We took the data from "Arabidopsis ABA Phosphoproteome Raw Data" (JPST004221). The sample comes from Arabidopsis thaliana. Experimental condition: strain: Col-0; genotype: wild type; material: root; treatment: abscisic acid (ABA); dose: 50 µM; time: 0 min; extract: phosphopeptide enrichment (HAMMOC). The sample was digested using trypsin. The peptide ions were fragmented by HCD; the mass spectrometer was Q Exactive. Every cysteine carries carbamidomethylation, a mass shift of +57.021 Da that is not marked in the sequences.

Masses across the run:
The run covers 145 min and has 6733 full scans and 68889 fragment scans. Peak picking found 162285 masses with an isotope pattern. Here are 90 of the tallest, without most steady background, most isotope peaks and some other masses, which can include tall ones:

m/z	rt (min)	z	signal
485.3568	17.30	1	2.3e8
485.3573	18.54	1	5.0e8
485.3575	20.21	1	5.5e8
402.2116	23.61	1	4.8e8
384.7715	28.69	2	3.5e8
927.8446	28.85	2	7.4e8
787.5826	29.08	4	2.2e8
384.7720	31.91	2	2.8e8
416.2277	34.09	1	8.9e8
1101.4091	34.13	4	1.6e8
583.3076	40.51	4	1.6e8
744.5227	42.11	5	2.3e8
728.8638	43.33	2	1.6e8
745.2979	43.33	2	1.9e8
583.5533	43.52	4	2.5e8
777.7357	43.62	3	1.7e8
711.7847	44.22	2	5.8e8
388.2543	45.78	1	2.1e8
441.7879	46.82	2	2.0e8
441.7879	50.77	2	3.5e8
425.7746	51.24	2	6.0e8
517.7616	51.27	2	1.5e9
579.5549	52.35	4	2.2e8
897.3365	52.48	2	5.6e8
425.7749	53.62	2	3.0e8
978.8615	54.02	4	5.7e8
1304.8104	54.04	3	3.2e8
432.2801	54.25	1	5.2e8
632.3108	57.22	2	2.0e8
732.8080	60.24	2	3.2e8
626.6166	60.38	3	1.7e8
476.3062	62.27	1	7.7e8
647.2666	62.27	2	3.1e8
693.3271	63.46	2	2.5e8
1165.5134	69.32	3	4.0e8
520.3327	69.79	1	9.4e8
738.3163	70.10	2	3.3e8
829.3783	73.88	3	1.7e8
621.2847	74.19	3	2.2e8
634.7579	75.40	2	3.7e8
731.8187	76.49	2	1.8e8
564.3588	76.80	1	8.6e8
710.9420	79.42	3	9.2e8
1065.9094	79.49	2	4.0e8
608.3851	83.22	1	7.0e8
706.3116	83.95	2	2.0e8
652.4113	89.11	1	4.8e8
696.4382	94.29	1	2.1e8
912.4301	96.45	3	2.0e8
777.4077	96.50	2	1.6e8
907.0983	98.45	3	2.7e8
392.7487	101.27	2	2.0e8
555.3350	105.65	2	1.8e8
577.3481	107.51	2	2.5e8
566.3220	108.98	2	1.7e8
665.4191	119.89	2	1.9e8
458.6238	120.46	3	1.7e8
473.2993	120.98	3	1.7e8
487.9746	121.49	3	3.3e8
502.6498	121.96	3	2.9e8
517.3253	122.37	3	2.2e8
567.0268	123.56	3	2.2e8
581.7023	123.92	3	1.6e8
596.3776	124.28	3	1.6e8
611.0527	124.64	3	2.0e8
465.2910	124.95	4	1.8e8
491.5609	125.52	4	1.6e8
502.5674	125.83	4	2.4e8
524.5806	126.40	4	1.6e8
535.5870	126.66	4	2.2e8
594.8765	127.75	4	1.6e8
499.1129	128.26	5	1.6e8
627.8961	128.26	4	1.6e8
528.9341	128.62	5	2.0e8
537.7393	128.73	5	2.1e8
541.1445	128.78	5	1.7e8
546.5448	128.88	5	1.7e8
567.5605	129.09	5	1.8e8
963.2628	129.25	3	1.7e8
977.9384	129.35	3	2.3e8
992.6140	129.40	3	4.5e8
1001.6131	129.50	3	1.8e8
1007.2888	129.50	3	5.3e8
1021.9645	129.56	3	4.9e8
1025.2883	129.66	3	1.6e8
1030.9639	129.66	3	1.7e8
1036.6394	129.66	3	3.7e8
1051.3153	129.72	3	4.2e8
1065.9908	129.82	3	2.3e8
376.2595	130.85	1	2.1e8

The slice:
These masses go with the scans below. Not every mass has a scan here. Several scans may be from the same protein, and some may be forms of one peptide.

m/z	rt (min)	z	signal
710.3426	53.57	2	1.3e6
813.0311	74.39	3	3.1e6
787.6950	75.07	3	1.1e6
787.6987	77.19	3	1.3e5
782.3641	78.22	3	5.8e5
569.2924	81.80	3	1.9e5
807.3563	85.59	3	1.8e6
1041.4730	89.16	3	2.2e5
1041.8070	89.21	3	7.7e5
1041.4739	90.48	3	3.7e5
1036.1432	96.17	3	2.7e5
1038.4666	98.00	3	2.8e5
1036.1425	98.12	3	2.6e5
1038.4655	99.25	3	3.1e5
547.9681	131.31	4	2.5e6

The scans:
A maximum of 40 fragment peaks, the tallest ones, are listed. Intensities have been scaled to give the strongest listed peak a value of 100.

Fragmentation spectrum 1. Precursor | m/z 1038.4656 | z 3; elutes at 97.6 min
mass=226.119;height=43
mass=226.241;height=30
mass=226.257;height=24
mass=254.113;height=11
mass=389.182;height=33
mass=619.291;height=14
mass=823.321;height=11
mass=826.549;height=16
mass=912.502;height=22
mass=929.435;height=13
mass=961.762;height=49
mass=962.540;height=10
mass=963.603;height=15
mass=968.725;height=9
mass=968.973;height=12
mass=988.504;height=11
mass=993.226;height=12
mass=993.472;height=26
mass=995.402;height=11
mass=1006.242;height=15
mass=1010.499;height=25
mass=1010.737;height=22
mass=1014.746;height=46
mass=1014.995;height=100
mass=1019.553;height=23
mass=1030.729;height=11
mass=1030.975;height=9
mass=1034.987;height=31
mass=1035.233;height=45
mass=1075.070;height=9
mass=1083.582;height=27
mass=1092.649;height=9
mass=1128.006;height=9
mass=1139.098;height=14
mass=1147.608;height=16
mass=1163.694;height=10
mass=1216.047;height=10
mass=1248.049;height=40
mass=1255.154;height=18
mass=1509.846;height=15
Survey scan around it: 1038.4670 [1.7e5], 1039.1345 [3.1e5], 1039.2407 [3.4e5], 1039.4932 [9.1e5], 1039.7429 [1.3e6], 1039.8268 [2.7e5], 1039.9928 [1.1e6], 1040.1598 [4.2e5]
First choice: VMPQYPGSPLASPVM[+15.9949]PSS[+79.9663]PVGGM[+15.9949]MSHFGR [very weak, 20%] / VMPQYPGSPLASPVM[+15.9949]PS[+79.9663]SPVGGMM[+15.9949]SHFGR [very weak, 10%] / VMPQYPGSPLASPVM[+15.9949]PS[+79.9663]SPVGGM[+15.9949]MSHFGR [very weak, 10%] / VMPQYPGSPLASPVM[+15.9949]PSSPVGGM[+15.9949]MS[+79.9663]HFGR [very weak, 5%]
Same sequence; the site is what is uncertain.
Matched peaks (best match):
995.402: y9
1248.049: y24++
961.762: y27+++
619.291: b5
1216.047: y24-CH4SO++

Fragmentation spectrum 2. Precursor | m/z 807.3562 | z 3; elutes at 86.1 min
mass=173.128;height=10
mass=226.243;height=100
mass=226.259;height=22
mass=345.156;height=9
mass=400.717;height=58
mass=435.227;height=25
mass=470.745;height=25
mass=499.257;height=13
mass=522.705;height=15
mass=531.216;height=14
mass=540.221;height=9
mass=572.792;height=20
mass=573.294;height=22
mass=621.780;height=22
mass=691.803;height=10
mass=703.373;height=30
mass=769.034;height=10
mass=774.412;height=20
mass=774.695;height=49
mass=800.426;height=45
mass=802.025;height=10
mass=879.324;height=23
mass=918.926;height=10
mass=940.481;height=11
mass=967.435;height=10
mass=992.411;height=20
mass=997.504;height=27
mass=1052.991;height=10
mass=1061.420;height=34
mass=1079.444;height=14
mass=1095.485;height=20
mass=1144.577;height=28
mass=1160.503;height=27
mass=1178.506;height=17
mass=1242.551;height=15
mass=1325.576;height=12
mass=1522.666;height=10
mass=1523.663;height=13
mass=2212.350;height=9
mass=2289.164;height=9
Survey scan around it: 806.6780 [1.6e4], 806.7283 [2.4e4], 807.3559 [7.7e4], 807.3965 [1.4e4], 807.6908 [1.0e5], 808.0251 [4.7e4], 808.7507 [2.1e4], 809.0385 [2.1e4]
First choice: [-17.0265]-QASHEDNNLSVFGAS[+79.9663]PPSSVASR [strong, 90%]
Matched peaks:
703.373: y7
800.426: y8
400.717: y8++
1095.485: y11
1242.551: y12
621.780: y12++
879.324: b8
992.411: b9
1079.444: b10
540.221: b10++
1178.506: b11
1325.576: b12
691.803: b13++
435.227: y9-H3PO4++
940.481: y10-H3PO4
470.745: y10-H3PO4++
997.504: y11-H3PO4
499.257: y11-H3PO4++
1144.577: y12-H3PO4
572.792: y12-H3PO4++
1061.420: b10-H2O
531.216: b10-H2O++
1160.503: b11-H2O
1522.666: b15-H3PO4
774.695: precursor-H3PO4+++
573.294: y12-H3PO4++ 13C
1523.663: b15-H3PO4 13C

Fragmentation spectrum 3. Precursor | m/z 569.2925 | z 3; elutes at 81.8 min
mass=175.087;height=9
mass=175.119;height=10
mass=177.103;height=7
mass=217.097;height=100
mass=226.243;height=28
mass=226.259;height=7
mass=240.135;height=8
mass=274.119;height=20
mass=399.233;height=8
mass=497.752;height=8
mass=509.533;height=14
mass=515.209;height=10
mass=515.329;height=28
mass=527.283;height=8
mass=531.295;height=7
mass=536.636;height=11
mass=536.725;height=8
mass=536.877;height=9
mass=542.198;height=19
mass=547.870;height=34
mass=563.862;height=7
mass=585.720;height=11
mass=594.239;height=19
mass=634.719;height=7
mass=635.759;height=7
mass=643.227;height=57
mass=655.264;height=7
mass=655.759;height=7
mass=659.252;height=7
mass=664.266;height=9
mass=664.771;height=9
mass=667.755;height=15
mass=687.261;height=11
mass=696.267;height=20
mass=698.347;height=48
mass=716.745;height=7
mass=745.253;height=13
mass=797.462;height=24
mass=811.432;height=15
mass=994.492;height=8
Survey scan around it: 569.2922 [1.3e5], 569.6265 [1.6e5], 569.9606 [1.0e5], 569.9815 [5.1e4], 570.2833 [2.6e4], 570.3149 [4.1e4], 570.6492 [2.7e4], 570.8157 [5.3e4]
First choice: RLPESDINS[+79.9663]VNLLR [strong, 90%]
Matched peaks:
175.119: y1
515.329: y4
698.347: b6
811.432: b7
797.462: y7-H3PO4
399.233: y7-H3PO4++
240.135: b4-NH3++
994.492: b9-H3PO4
497.752: b9-H3PO4++
536.636: precursor-H3PO4+++

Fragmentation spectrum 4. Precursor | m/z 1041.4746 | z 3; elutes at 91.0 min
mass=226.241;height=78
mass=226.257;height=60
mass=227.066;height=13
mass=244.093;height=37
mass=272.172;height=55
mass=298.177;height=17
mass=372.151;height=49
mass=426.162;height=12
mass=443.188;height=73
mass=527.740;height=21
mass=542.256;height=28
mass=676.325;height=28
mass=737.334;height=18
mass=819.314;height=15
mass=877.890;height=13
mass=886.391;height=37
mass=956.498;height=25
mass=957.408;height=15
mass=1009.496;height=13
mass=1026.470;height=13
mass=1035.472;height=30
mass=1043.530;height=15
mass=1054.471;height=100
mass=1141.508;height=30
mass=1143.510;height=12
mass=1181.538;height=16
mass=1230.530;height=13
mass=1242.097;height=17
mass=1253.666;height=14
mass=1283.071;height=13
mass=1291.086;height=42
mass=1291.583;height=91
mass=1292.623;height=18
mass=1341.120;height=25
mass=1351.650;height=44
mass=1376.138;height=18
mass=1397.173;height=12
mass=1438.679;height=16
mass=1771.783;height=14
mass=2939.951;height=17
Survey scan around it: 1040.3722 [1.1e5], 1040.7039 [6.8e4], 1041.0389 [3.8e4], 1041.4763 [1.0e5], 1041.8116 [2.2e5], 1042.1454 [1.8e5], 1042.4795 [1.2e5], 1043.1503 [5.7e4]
First choice: DQQAVGYM[+15.9949]ANHEPLNSPLSPGYGLQS[+79.9663]PR [strong, 90%]
Matched peaks:
272.172: y2
737.334: y6
957.408: y8
1054.471: y9
527.740: y9++
1141.508: y10
1351.650: y12
676.325: y12++
1438.679: y13
1291.086: y23++
1376.138: y25++
244.093: b2
372.151: b3
443.188: b4
542.256: b5
1771.783: b16
886.391: b16++
956.498: y9-H3PO4
1043.530: y10-H3PO4
1253.666: y12-H3PO4
1242.097: y23-H3PO4++
227.066: b2-NH3
426.162: b4-NH3
877.890: b16-NH3++
1026.470: b19-NH3++
1035.472: precursor-H2O+++
298.177: internal SPL
1291.583: y23++ 13C

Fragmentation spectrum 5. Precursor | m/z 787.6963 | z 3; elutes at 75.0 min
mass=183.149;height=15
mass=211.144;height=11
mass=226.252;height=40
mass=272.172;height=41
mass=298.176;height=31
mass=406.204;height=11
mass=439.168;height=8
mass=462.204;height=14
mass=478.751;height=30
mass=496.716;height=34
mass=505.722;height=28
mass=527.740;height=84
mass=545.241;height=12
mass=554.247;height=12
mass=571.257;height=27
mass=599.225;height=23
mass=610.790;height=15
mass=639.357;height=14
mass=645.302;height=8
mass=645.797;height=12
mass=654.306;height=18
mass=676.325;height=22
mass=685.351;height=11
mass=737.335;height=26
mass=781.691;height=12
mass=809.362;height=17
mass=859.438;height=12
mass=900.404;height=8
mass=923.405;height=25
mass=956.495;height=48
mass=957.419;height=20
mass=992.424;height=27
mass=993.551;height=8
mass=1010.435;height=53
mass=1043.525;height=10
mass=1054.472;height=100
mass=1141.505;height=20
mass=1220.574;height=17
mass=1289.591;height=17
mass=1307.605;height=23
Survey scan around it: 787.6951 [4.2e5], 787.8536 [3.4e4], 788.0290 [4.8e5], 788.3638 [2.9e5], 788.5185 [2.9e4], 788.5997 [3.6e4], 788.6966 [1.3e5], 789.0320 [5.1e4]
Compared with scan 4, the neutral mass is about 761.33 Da lighter. The peaks in common include that scan's y2, y6, y8, y9, y9++, y10 and y12++. Shifted by that mass, divided by the ion's charge: scan 4's b16 to 1010.435 (b9 here), b16++ to 505.722 (b9++ here).
First choice: M[+15.9949]ANHEPLNSPLSPGYGLQS[+79.9663]PR [very strong, 98%]
Matched peaks:
272.172: y2
439.168: y3
737.335: y6
900.404: y7
957.419: y8
1054.472: y9
527.740: y9++
1141.505: y10
571.257: y10++
676.325: y12++
599.225: b5
809.362: b7
923.405: b8
462.204: b8++
1010.435: b9
505.722: b9++
554.247: b10++
1220.574: b11
610.790: b11++
1307.605: b12
654.306: b12++
639.357: y6-H3PO4
859.438: y8-H3PO4
956.495: y9-H3PO4
478.751: y9-H3PO4++
1043.525: y10-H3PO4
992.424: b9-H2O
496.716: b9-H2O++
545.241: b10-H2O++
1289.591: b12-H2O
645.302: b12-H2O++
645.797: b12-NH3++
781.691: precursor-H2O+++
183.149: internal PL-CO
211.144: internal PL
298.176: internal SPL

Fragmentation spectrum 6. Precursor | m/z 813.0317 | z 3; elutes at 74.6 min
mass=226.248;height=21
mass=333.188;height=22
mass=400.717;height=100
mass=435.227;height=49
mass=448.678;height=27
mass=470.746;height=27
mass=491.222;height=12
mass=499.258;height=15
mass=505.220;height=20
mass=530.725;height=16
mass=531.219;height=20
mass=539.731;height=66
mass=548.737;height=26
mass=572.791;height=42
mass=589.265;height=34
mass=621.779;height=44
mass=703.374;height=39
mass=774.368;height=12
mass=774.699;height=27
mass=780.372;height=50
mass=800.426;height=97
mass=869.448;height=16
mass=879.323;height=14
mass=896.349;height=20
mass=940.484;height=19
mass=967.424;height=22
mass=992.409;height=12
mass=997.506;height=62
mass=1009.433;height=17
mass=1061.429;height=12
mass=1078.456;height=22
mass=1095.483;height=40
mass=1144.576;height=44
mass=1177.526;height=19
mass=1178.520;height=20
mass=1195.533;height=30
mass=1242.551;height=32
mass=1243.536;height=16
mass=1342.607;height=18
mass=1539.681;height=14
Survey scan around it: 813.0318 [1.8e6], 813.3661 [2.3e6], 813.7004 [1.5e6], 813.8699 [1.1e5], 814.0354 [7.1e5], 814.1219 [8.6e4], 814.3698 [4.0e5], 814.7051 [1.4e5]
Against scan 2, the neutral mass is about 17.03 Da heavier. Recurring here: that scan's y7, y8, y8++, y11, y12 and y12++. Shifted by that mass, divided by the ion's charge: scan 2's b8 to 896.349, b9 to 1009.433, b10++ to 548.737, b11 to 1195.533, b12 to 1342.607.
First choice: QASHEDNNLSVFGAS[+79.9663]PPSSVASR [strong, 90%]
Matched peaks:
333.188: y3
703.374: y7
800.426: y8
400.717: y8++
967.424: y9
1095.483: y11
1242.551: y12
621.779: y12++
896.349: b8
448.678: b8++
1009.433: b9
505.220: b9++
548.737: b10++
1195.533: b11
1342.607: b12
869.448: y9-H3PO4
435.227: y9-H3PO4++
940.484: y10-H3PO4
470.746: y10-H3PO4++
997.506: y11-H3PO4
499.258: y11-H3PO4++
1144.576: y12-H3PO4
572.791: y12-H3PO4++
879.323: b8-NH3
992.409: b9-NH3
1078.456: b10-H2O
539.731: b10-H2O++
1177.526: b11-H2O
589.265: b11-H2O++
1539.681: b15-H3PO4
780.372: precursor-H3PO4+++
1178.520: b11-H2O 13C

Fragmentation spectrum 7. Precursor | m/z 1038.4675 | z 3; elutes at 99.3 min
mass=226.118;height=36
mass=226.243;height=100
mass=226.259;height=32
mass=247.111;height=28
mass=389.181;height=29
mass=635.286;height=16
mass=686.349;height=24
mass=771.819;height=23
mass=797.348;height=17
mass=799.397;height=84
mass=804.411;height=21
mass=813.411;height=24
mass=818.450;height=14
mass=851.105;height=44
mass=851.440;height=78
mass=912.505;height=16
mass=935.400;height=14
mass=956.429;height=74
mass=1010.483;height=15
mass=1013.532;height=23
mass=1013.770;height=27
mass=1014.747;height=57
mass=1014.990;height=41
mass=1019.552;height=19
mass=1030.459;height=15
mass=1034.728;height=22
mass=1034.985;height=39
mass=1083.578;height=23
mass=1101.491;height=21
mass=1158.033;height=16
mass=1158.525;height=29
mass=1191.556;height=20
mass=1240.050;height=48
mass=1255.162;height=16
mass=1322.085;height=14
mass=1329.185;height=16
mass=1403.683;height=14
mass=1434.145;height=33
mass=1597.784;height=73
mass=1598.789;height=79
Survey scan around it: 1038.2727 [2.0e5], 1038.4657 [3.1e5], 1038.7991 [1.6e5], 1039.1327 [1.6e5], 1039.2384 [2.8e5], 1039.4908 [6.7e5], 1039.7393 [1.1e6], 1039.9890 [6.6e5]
First choice: VM[+15.9949]PQYPGSPLASPVMPSS[+79.9663]PVGGM[+15.9949]MSHFGR [very weak, 30%] / VM[+15.9949]PQYPGSPLASPVMPS[+79.9663]SPVGGM[+15.9949]MSHFGR [very weak, 15%] / VM[+15.9949]PQYPGSPLASPVMPSSPVGGM[+15.9949]MS[+79.9663]HFGR [very weak, 5%]
Same sequence; the site is what is uncertain.
Matched peaks (best match):
1191.556: y11
771.819: y14++
935.400: y17++
1240.050: y24++
1434.145: y27++
247.111: b2
635.286: b5
956.429: b9-NH3

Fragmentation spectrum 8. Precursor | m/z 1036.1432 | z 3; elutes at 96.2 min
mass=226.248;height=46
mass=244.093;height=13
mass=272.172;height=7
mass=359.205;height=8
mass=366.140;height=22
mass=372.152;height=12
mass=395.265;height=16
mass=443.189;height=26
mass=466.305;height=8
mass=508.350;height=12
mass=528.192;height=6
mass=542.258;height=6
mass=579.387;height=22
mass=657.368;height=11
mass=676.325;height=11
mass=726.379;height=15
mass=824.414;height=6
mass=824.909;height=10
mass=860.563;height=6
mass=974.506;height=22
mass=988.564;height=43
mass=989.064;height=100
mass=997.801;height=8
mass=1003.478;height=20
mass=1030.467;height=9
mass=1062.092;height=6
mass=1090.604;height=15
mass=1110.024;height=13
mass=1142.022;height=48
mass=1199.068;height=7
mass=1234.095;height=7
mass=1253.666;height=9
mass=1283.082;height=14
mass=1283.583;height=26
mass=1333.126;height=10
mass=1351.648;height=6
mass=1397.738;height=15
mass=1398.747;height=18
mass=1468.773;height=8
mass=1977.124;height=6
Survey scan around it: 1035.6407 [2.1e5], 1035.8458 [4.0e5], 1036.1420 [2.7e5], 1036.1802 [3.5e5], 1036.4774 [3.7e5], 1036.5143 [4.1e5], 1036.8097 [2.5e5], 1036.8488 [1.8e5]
Against scan 4, the neutral mass is about 15.99 Da lighter. Shared peaks include scan 4's b2, b3, b4, b5, y2, y12 and y12++. Shifted by that mass, divided by the ion's charge: that scan's y23++ to 1283.082.
First choice: DQQAVGYMANHEPLNSPLS[+79.9663]PGYGLQSPR [strong, 90%]
Matched peaks:
272.172: y2
359.205: y3
657.368: y6
974.506: y9
1351.648: y12
676.325: y12++
1283.082: y23++
997.801: y27+++
244.093: b2
372.152: b3
443.189: b4
542.258: b5
1253.666: y12-H3PO4
1234.095: y23-H3PO4++
1003.478: precursor-H3PO4+++
1030.467: precursor-NH3+++
1283.583: y23++ 13C

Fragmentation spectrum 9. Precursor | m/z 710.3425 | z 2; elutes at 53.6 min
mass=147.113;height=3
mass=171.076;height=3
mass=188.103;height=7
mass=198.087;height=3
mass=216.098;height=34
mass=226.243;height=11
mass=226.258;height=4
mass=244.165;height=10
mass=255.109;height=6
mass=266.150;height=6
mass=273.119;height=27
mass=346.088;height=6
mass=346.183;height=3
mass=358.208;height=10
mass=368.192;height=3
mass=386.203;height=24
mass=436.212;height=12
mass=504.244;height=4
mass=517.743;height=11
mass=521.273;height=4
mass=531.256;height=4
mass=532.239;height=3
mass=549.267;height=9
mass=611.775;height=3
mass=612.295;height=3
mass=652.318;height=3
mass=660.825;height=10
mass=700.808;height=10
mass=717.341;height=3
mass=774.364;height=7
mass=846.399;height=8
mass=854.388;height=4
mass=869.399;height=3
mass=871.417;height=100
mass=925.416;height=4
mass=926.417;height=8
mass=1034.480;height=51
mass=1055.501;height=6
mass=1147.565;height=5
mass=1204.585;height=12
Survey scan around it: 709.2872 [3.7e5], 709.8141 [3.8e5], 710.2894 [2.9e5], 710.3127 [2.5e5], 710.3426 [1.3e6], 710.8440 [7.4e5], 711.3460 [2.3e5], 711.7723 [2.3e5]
First choice: NTGIYPGGWQGNR [very strong, 99%]
Matched peaks:
346.183: y3
717.341: y6
774.364: y7
871.417: y8
436.212: y8++
1034.480: y9
517.743: y9++
1147.565: y10
1204.585: y11
216.098: b2
273.119: b3
386.203: b4
549.267: b5
854.388: y8-NH3
198.087: b2-H2O
255.109: b3-H2O
368.192: b4-H2O
531.256: b5-H2O
532.239: b5-NH3
188.103: a2
358.208: a4
521.273: a5

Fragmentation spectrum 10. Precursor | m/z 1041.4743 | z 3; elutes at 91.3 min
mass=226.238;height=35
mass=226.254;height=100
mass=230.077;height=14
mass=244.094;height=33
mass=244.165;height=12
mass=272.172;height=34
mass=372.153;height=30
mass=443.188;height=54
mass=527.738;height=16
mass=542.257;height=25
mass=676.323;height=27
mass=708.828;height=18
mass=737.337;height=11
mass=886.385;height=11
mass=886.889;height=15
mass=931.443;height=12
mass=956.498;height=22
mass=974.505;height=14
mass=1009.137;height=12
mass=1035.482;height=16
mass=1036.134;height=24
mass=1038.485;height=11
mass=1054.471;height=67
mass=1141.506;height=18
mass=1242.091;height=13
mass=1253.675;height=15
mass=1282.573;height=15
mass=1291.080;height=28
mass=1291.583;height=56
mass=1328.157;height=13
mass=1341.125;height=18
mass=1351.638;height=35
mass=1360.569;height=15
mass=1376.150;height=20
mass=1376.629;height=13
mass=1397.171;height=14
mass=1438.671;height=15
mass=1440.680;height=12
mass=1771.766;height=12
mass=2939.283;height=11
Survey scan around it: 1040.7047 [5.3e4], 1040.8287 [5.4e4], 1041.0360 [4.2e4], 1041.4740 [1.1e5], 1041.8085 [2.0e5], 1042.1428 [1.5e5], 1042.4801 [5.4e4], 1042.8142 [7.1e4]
Same precursor as scan 4 and at about the same time. Recurring here: scan 4's y6, y9, y9++, y10, y12, y12++, y13 and y23++.
First choice: DQQAVGYM[+15.9949]ANHEPLNSPLSPGYGLQS[+79.9663]PR [strong, 90%]
Matched peaks:
272.172: y2
737.337: y6
1054.471: y9
527.738: y9++
1141.506: y10
1351.638: y12
676.323: y12++
1438.671: y13
1291.080: y23++
244.094: b2
372.153: b3
443.188: b4
542.257: b5
1360.569: b12
1771.766: b16
886.385: b16++
956.498: y9-H3PO4
1253.675: y12-H3PO4
1242.091: y23-H3PO4++
1282.573: y23-NH3++
886.889: b16++ 13C
1291.583: y23++ 13C

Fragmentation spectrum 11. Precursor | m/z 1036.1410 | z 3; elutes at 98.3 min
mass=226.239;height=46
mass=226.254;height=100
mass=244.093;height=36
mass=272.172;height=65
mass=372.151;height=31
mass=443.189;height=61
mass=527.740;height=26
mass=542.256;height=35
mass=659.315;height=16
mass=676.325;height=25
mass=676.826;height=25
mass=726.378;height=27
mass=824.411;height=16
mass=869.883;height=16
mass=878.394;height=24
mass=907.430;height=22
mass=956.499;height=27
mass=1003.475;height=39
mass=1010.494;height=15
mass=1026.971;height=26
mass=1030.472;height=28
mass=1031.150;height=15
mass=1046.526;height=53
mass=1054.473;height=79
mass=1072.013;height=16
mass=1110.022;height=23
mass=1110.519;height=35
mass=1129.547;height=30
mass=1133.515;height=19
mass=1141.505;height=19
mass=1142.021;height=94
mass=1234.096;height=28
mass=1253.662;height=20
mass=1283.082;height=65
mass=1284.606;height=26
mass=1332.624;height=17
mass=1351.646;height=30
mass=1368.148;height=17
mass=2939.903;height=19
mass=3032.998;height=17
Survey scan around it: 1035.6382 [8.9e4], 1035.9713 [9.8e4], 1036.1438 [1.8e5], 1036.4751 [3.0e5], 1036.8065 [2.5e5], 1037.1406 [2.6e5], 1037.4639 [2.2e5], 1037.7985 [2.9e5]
Same precursor as scan 8, but 2 min later. A modification may sit on another residue here, which would move the fragments between the two sites. The peaks in common include that scan's b2, b3, b4, b5, y2, y12, y12++ and y23++.
First choice: DQQAVGYMANHEPLNSPLSPGYGLQS[+79.9663]PR [strong, 90%]
Matched peaks:
272.172: y2
1054.473: y9
527.740: y9++
1141.505: y10
1351.646: y12
676.325: y12++
1072.013: y19++
1283.082: y23++
1332.624: y24++
1368.148: y25++
244.093: b2
372.151: b3
443.189: b4
542.256: b5
878.394: b16++
1026.971: b19++
956.499: y9-H3PO4
1253.662: y12-H3PO4
1234.096: y23-H3PO4++
869.883: b16-NH3++
1003.475: precursor-H3PO4+++
1030.472: precursor-NH3+++
676.826: y12++ 13C

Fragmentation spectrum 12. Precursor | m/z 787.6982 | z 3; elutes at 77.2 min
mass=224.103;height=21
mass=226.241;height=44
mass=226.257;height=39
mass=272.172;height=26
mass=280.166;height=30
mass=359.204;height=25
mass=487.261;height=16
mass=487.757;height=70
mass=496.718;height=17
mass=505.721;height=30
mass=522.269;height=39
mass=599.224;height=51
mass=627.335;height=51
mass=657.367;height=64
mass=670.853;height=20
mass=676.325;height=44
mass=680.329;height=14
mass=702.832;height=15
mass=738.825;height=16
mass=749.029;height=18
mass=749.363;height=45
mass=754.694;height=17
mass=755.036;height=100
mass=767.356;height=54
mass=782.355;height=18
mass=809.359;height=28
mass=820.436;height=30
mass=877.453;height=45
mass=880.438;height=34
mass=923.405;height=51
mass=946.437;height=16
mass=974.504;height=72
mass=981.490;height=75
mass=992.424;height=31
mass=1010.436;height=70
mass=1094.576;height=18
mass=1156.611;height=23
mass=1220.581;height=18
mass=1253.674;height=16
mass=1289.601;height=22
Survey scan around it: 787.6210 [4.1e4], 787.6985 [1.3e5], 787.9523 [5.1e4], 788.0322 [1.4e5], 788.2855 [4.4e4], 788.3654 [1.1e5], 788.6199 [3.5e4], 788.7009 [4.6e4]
Same precursor as scan 5, but 2 min later. A modification may sit on another residue here, which would move the fragments between the two sites. Recurring here: scan 5's b5, b7, b8, b9, b9++, b11, y2 and y12++.
First choice: M[+15.9949]ANHEPLNSPLS[+79.9663]PGYGLQSPR [very strong, 99%]
Matched peaks:
272.172: y2
359.204: y3
487.261: y4
657.367: y6
820.436: y7
877.453: y8
974.504: y9
487.757: y9++
676.325: y12++
599.224: b5
809.359: b7
923.405: b8
1010.436: b9
505.721: b9++
1220.581: b11
522.269: y10-H3PO4++
1156.611: y11-H3PO4
1253.674: y12-H3PO4
627.335: y12-H3PO4++
670.853: y13-H3PO4++
946.437: b9-CH4SO
992.424: b9-H2O
496.718: b9-H2O++
1289.601: b12-H3PO4
755.036: precursor-H3PO4+++

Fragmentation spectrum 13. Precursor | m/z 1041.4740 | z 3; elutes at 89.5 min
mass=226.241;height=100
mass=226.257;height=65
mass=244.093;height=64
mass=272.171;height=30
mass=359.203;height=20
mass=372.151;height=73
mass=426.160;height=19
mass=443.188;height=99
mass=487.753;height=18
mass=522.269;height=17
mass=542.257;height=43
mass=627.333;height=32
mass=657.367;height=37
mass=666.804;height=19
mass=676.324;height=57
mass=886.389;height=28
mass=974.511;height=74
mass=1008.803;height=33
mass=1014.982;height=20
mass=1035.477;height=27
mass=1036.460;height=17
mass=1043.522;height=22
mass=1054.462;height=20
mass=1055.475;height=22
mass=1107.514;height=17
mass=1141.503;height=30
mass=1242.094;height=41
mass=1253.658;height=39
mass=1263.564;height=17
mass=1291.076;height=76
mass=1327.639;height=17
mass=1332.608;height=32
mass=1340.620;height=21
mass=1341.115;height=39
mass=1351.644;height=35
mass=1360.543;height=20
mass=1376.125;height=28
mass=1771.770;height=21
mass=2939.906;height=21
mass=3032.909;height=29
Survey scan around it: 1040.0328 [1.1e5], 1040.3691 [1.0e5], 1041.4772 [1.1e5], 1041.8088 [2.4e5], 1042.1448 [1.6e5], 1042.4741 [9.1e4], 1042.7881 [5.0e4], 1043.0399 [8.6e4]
Same precursor as scan 10, but 2 min earlier. A modification may sit on another residue here, which would move the fragments between the two sites. The peaks in common include scan 10's b5, b16, b16++, y2, y10, y12, y12++ and y23++.
First choice: DQQAVGYM[+15.9949]ANHEPLNSPLS[+79.9663]PGYGLQSPR [strong, 90%]
Matched peaks:
272.171: y2
359.203: y3
657.367: y6
974.511: y9
487.753: y9++
1141.503: y10
1351.644: y12
676.324: y12++
1014.982: y18++
1107.514: y20++
1291.076: y23++
1340.620: y24++
1376.125: y25++
244.093: b2
372.151: b3
443.188: b4
542.257: b5
1771.770: b16
886.389: b16++
1043.522: y10-H3PO4
522.269: y10-H3PO4++
1253.658: y12-H3PO4
627.333: y12-H3PO4++
1242.094: y23-H3PO4++
426.160: b4-NH3
1035.477: precursor-H2O+++
1341.115: y24++ 13C

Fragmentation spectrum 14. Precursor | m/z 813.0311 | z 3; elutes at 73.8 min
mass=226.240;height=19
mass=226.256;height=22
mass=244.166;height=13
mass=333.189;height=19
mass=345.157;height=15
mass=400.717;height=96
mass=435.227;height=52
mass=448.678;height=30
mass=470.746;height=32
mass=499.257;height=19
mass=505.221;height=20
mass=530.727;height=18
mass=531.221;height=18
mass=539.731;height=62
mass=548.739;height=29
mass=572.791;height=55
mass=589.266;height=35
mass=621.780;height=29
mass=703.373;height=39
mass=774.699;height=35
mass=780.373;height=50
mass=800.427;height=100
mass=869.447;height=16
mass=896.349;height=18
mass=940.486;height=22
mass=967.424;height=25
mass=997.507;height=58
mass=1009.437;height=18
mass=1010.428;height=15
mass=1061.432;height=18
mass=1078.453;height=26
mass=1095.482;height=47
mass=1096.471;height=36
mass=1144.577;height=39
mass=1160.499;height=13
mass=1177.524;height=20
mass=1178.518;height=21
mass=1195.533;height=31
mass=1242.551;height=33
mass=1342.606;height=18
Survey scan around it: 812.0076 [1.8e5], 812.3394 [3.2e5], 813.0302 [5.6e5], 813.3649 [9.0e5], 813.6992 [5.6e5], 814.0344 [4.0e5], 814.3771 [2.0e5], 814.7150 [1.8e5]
The same precursor as scan 6. Recurring here: scan 6's y3, y7, y8, y8++, y9, y11, y12 and y12++.
First choice: QASHEDNNLSVFGAS[+79.9663]PPSSVASR [strong, 90%]
Matched peaks:
333.189: y3
703.373: y7
800.427: y8
400.717: y8++
967.424: y9
1095.482: y11
1242.551: y12
621.780: y12++
896.349: b8
448.678: b8++
1009.437: b9
505.221: b9++
1096.471: b10
548.739: b10++
1195.533: b11
1342.606: b12
869.447: y9-H3PO4
435.227: y9-H3PO4++
940.486: y10-H3PO4
470.746: y10-H3PO4++
997.507: y11-H3PO4
499.257: y11-H3PO4++
1144.577: y12-H3PO4
572.791: y12-H3PO4++
1078.453: b10-H2O
539.731: b10-H2O++
1177.524: b11-H2O
1178.518: b11-NH3
589.266: b11-H2O++
780.373: precursor-H3PO4+++

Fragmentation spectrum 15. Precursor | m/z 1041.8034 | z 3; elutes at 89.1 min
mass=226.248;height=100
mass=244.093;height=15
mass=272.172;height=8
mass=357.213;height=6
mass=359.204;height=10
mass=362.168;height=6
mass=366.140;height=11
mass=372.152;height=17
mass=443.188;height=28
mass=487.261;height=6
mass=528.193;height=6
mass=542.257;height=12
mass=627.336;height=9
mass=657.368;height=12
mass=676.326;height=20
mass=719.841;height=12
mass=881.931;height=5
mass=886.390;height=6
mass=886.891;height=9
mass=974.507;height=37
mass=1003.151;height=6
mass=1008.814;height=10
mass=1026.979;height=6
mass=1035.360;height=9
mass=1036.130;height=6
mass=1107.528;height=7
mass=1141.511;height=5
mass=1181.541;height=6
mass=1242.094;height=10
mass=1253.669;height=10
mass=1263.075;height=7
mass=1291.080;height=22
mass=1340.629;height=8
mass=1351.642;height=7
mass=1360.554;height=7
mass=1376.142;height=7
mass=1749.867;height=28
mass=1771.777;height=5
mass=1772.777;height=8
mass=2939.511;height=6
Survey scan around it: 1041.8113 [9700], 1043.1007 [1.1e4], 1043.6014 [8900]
First choice: DQQAVGYM[+15.9949]ANHEPLNSPLS[+79.9663]PGYGLQSPR isolated at M+1 [very strong, 99%]
Matched peaks:
272.172: y2
359.204: y3
487.261: y4
657.368: y6
974.507: y9
1141.511: y10
1351.642: y12
676.326: y12++
719.841: y13++
881.931: y16++
1107.528: y20++
1291.080: y23++
1376.142: y25++
244.093: b2
372.152: b3
443.188: b4
542.257: b5
1360.554: b12
1771.777: b16
886.390: b16++
1253.669: y12-H3PO4
627.336: y12-H3PO4++
1242.094: y23-H3PO4++
1008.814: precursor-H3PO4+++
886.891: b16++ 13C
1772.777: b16 13C

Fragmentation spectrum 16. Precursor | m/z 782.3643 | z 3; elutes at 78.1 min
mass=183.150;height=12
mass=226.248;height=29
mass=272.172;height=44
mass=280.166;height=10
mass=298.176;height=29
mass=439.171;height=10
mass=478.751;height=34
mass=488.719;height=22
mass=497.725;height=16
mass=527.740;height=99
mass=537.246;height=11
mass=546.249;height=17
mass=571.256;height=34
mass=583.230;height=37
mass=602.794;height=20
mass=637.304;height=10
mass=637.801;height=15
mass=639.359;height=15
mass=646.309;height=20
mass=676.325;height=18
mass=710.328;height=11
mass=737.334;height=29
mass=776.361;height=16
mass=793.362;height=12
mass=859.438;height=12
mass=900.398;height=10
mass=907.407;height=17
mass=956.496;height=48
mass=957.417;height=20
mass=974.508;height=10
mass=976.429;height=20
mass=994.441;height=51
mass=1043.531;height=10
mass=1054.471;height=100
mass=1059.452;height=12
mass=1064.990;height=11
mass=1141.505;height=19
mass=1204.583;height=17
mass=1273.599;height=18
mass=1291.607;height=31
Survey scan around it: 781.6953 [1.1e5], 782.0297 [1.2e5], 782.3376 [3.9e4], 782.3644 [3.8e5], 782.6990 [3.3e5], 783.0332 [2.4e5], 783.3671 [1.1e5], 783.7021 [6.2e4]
Compared with scan 5, the neutral mass is about 16.00 Da lighter. Shared peaks include that scan's y6, y7, y8, y9, y9++, y10, y10++ and y12++. Shifted by that mass, divided by the ion's charge: that scan's b5 to 583.230, b7 to 793.362, b8 to 907.407, b9 to 994.441, b9++ to 497.725.
First choice: MANHEPLNSPLSPGYGLQS[+79.9663]PR [very strong, 99%]
Matched peaks:
272.172: y2
439.171: y3
737.334: y6
900.398: y7
957.417: y8
1054.471: y9
527.740: y9++
1141.505: y10
571.256: y10++
676.325: y12++
583.230: b5
793.362: b7
907.407: b8
994.441: b9
497.725: b9++
546.249: b10++
1204.583: b11
602.794: b11++
1291.607: b12
646.309: b12++
639.359: y6-H3PO4
859.438: y8-H3PO4
956.496: y9-H3PO4
478.751: y9-H3PO4++
1043.531: y10-H3PO4
976.429: b9-H2O
488.719: b9-H2O++
537.246: b10-H2O++
1273.599: b12-H2O
637.304: b12-H2O++
637.801: b12-NH3++
776.361: precursor-H2O+++
280.166: internal SPL-H2O
298.176: internal SPL

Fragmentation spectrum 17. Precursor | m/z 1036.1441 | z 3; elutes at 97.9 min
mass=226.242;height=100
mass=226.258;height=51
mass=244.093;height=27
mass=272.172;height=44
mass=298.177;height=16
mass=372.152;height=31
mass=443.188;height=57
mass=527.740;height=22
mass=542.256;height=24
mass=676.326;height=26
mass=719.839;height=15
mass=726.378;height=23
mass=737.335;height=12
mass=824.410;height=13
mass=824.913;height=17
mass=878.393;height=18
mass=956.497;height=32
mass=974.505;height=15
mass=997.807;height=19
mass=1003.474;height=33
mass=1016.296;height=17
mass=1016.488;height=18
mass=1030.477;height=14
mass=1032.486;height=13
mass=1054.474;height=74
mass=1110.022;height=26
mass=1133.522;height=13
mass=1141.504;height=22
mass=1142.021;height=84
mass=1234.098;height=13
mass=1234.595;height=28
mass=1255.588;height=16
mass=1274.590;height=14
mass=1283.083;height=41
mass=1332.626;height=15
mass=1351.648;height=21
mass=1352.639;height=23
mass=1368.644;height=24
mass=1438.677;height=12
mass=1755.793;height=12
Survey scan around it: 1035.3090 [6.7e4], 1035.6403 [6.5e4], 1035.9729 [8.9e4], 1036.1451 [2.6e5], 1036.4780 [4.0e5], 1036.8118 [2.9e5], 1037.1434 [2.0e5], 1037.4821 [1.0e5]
Same precursor as scan 8, but 2 min later. A modification may sit on another residue here, which would move the fragments between the two sites. Shared peaks include that scan's b3, b4, b5, y2, y12, y12++, y23++ and y27+++.
First choice: DQQAVGYMANHEPLNSPLSPGYGLQS[+79.9663]PR [strong, 90%]
Matched peaks:
272.172: y2
737.335: y6
1054.474: y9
527.740: y9++
1141.504: y10
1351.648: y12
676.326: y12++
1438.677: y13
719.839: y13++
1283.083: y23++
1332.626: y24++
997.807: y27+++
244.093: b2
372.152: b3
443.188: b4
542.256: b5
1755.793: b16
878.393: b16++
956.497: y9-H3PO4
1234.098: y23-H3PO4++
1003.474: precursor-H3PO4+++
1030.477: precursor-NH3+++
298.177: internal SPL
1234.595: y23-H3PO4++ 13C

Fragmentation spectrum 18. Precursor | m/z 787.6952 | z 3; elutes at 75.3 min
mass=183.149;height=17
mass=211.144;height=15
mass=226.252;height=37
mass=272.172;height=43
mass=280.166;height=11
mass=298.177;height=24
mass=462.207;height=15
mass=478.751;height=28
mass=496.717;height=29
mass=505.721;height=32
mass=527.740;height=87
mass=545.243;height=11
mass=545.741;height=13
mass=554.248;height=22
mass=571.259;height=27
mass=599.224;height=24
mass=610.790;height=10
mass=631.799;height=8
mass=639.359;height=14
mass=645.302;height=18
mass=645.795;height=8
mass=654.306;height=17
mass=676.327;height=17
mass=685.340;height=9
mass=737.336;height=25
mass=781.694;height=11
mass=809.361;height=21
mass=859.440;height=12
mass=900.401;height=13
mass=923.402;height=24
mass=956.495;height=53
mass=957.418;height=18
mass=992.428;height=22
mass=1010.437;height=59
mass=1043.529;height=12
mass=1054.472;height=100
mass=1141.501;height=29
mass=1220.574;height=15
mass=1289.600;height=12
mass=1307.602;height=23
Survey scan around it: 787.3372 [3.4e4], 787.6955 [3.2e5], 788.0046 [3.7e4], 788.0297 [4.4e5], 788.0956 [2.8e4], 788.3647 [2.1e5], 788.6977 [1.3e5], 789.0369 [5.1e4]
Same precursor as scan 5 and at about the same time. Shared peaks include that scan's y6, y7, y8, y9, y9++, y10, y10++ and y12++.
First choice: M[+15.9949]ANHEPLNSPLSPGYGLQS[+79.9663]PR [very strong, 98%]
Matched peaks:
272.172: y2
737.336: y6
900.401: y7
957.418: y8
1054.472: y9
527.740: y9++
1141.501: y10
571.259: y10++
676.327: y12++
599.224: b5
809.361: b7
923.402: b8
462.207: b8++
1010.437: b9
505.721: b9++
554.248: b10++
1220.574: b11
610.790: b11++
1307.602: b12
654.306: b12++
639.359: y6-H3PO4
859.440: y8-H3PO4
956.495: y9-H3PO4
478.751: y9-H3PO4++
1043.529: y10-H3PO4
992.428: b9-H2O
496.717: b9-H2O++
545.243: b10-H2O++
545.741: b10-NH3++
1289.600: b12-H2O
645.302: b12-H2O++
645.795: b12-NH3++
781.694: precursor-H2O+++
183.149: internal PL-CO
211.144: internal PL
280.166: internal SPL-H2O
298.177: internal SPL

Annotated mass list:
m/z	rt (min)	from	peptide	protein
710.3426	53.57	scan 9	NTGIYPGGWQGNR	APUM5
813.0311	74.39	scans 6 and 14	QASHEDNNLSVFGAS[+79.9663]PPSSVASR	APUM5
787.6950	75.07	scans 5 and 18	M[+15.9949]ANHEPLNSPLSPGYGLQS[+79.9663]PR	APUM5
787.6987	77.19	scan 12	M[+15.9949]ANHEPLNSPLS[+79.9663]PGYGLQSPR	APUM5
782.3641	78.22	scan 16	MANHEPLNSPLSPGYGLQS[+79.9663]PR	APUM5
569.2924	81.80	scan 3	RLPESDINS[+79.9663]VNLLR	APUM5
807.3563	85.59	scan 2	[-17.0265]-QASHEDNNLSVFGAS[+79.9663]PPSSVASR	APUM5
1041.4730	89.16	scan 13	DQQAVGYM[+15.9949]ANHEPLNSPLS[+79.9663]PGYGLQSPR	APUM5
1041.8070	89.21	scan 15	DQQAVGYM[+15.9949]ANHEPLNSPLS[+79.9663]PGYGLQSPR isolated at M+1	APUM5
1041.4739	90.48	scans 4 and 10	DQQAVGYM[+15.9949]ANHEPLNSPLSPGYGLQS[+79.9663]PR	APUM5
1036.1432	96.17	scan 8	DQQAVGYMANHEPLNSPLS[+79.9663]PGYGLQSPR	APUM5
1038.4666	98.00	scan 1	VMPQYPGSPLASPVM[+15.9949]PSS[+79.9663]PVGGM[+15.9949]MSHFGR (only a guess)	APUM5, if the peptide is right
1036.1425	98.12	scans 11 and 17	DQQAVGYMANHEPLNSPLSPGYGLQS[+79.9663]PR	APUM5
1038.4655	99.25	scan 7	VM[+15.9949]PQYPGSPLASPVMPSS[+79.9663]PVGGM[+15.9949]MSHFGR (only a guess)	APUM5, if the peptide is right
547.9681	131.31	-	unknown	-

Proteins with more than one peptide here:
- Scans 2, 3, 4, 5, 6, 8, 9, 10, 11, 12, 13, 14, 15, 16, 17 and 18: 5 peptides of Pumilio homolog 5 (APUM5, Q9LJX4). These scans cover residues 239-252, 289-311, 502-529 and 585-597 of its 961 residues. Scans 1 and 7 may belong here too.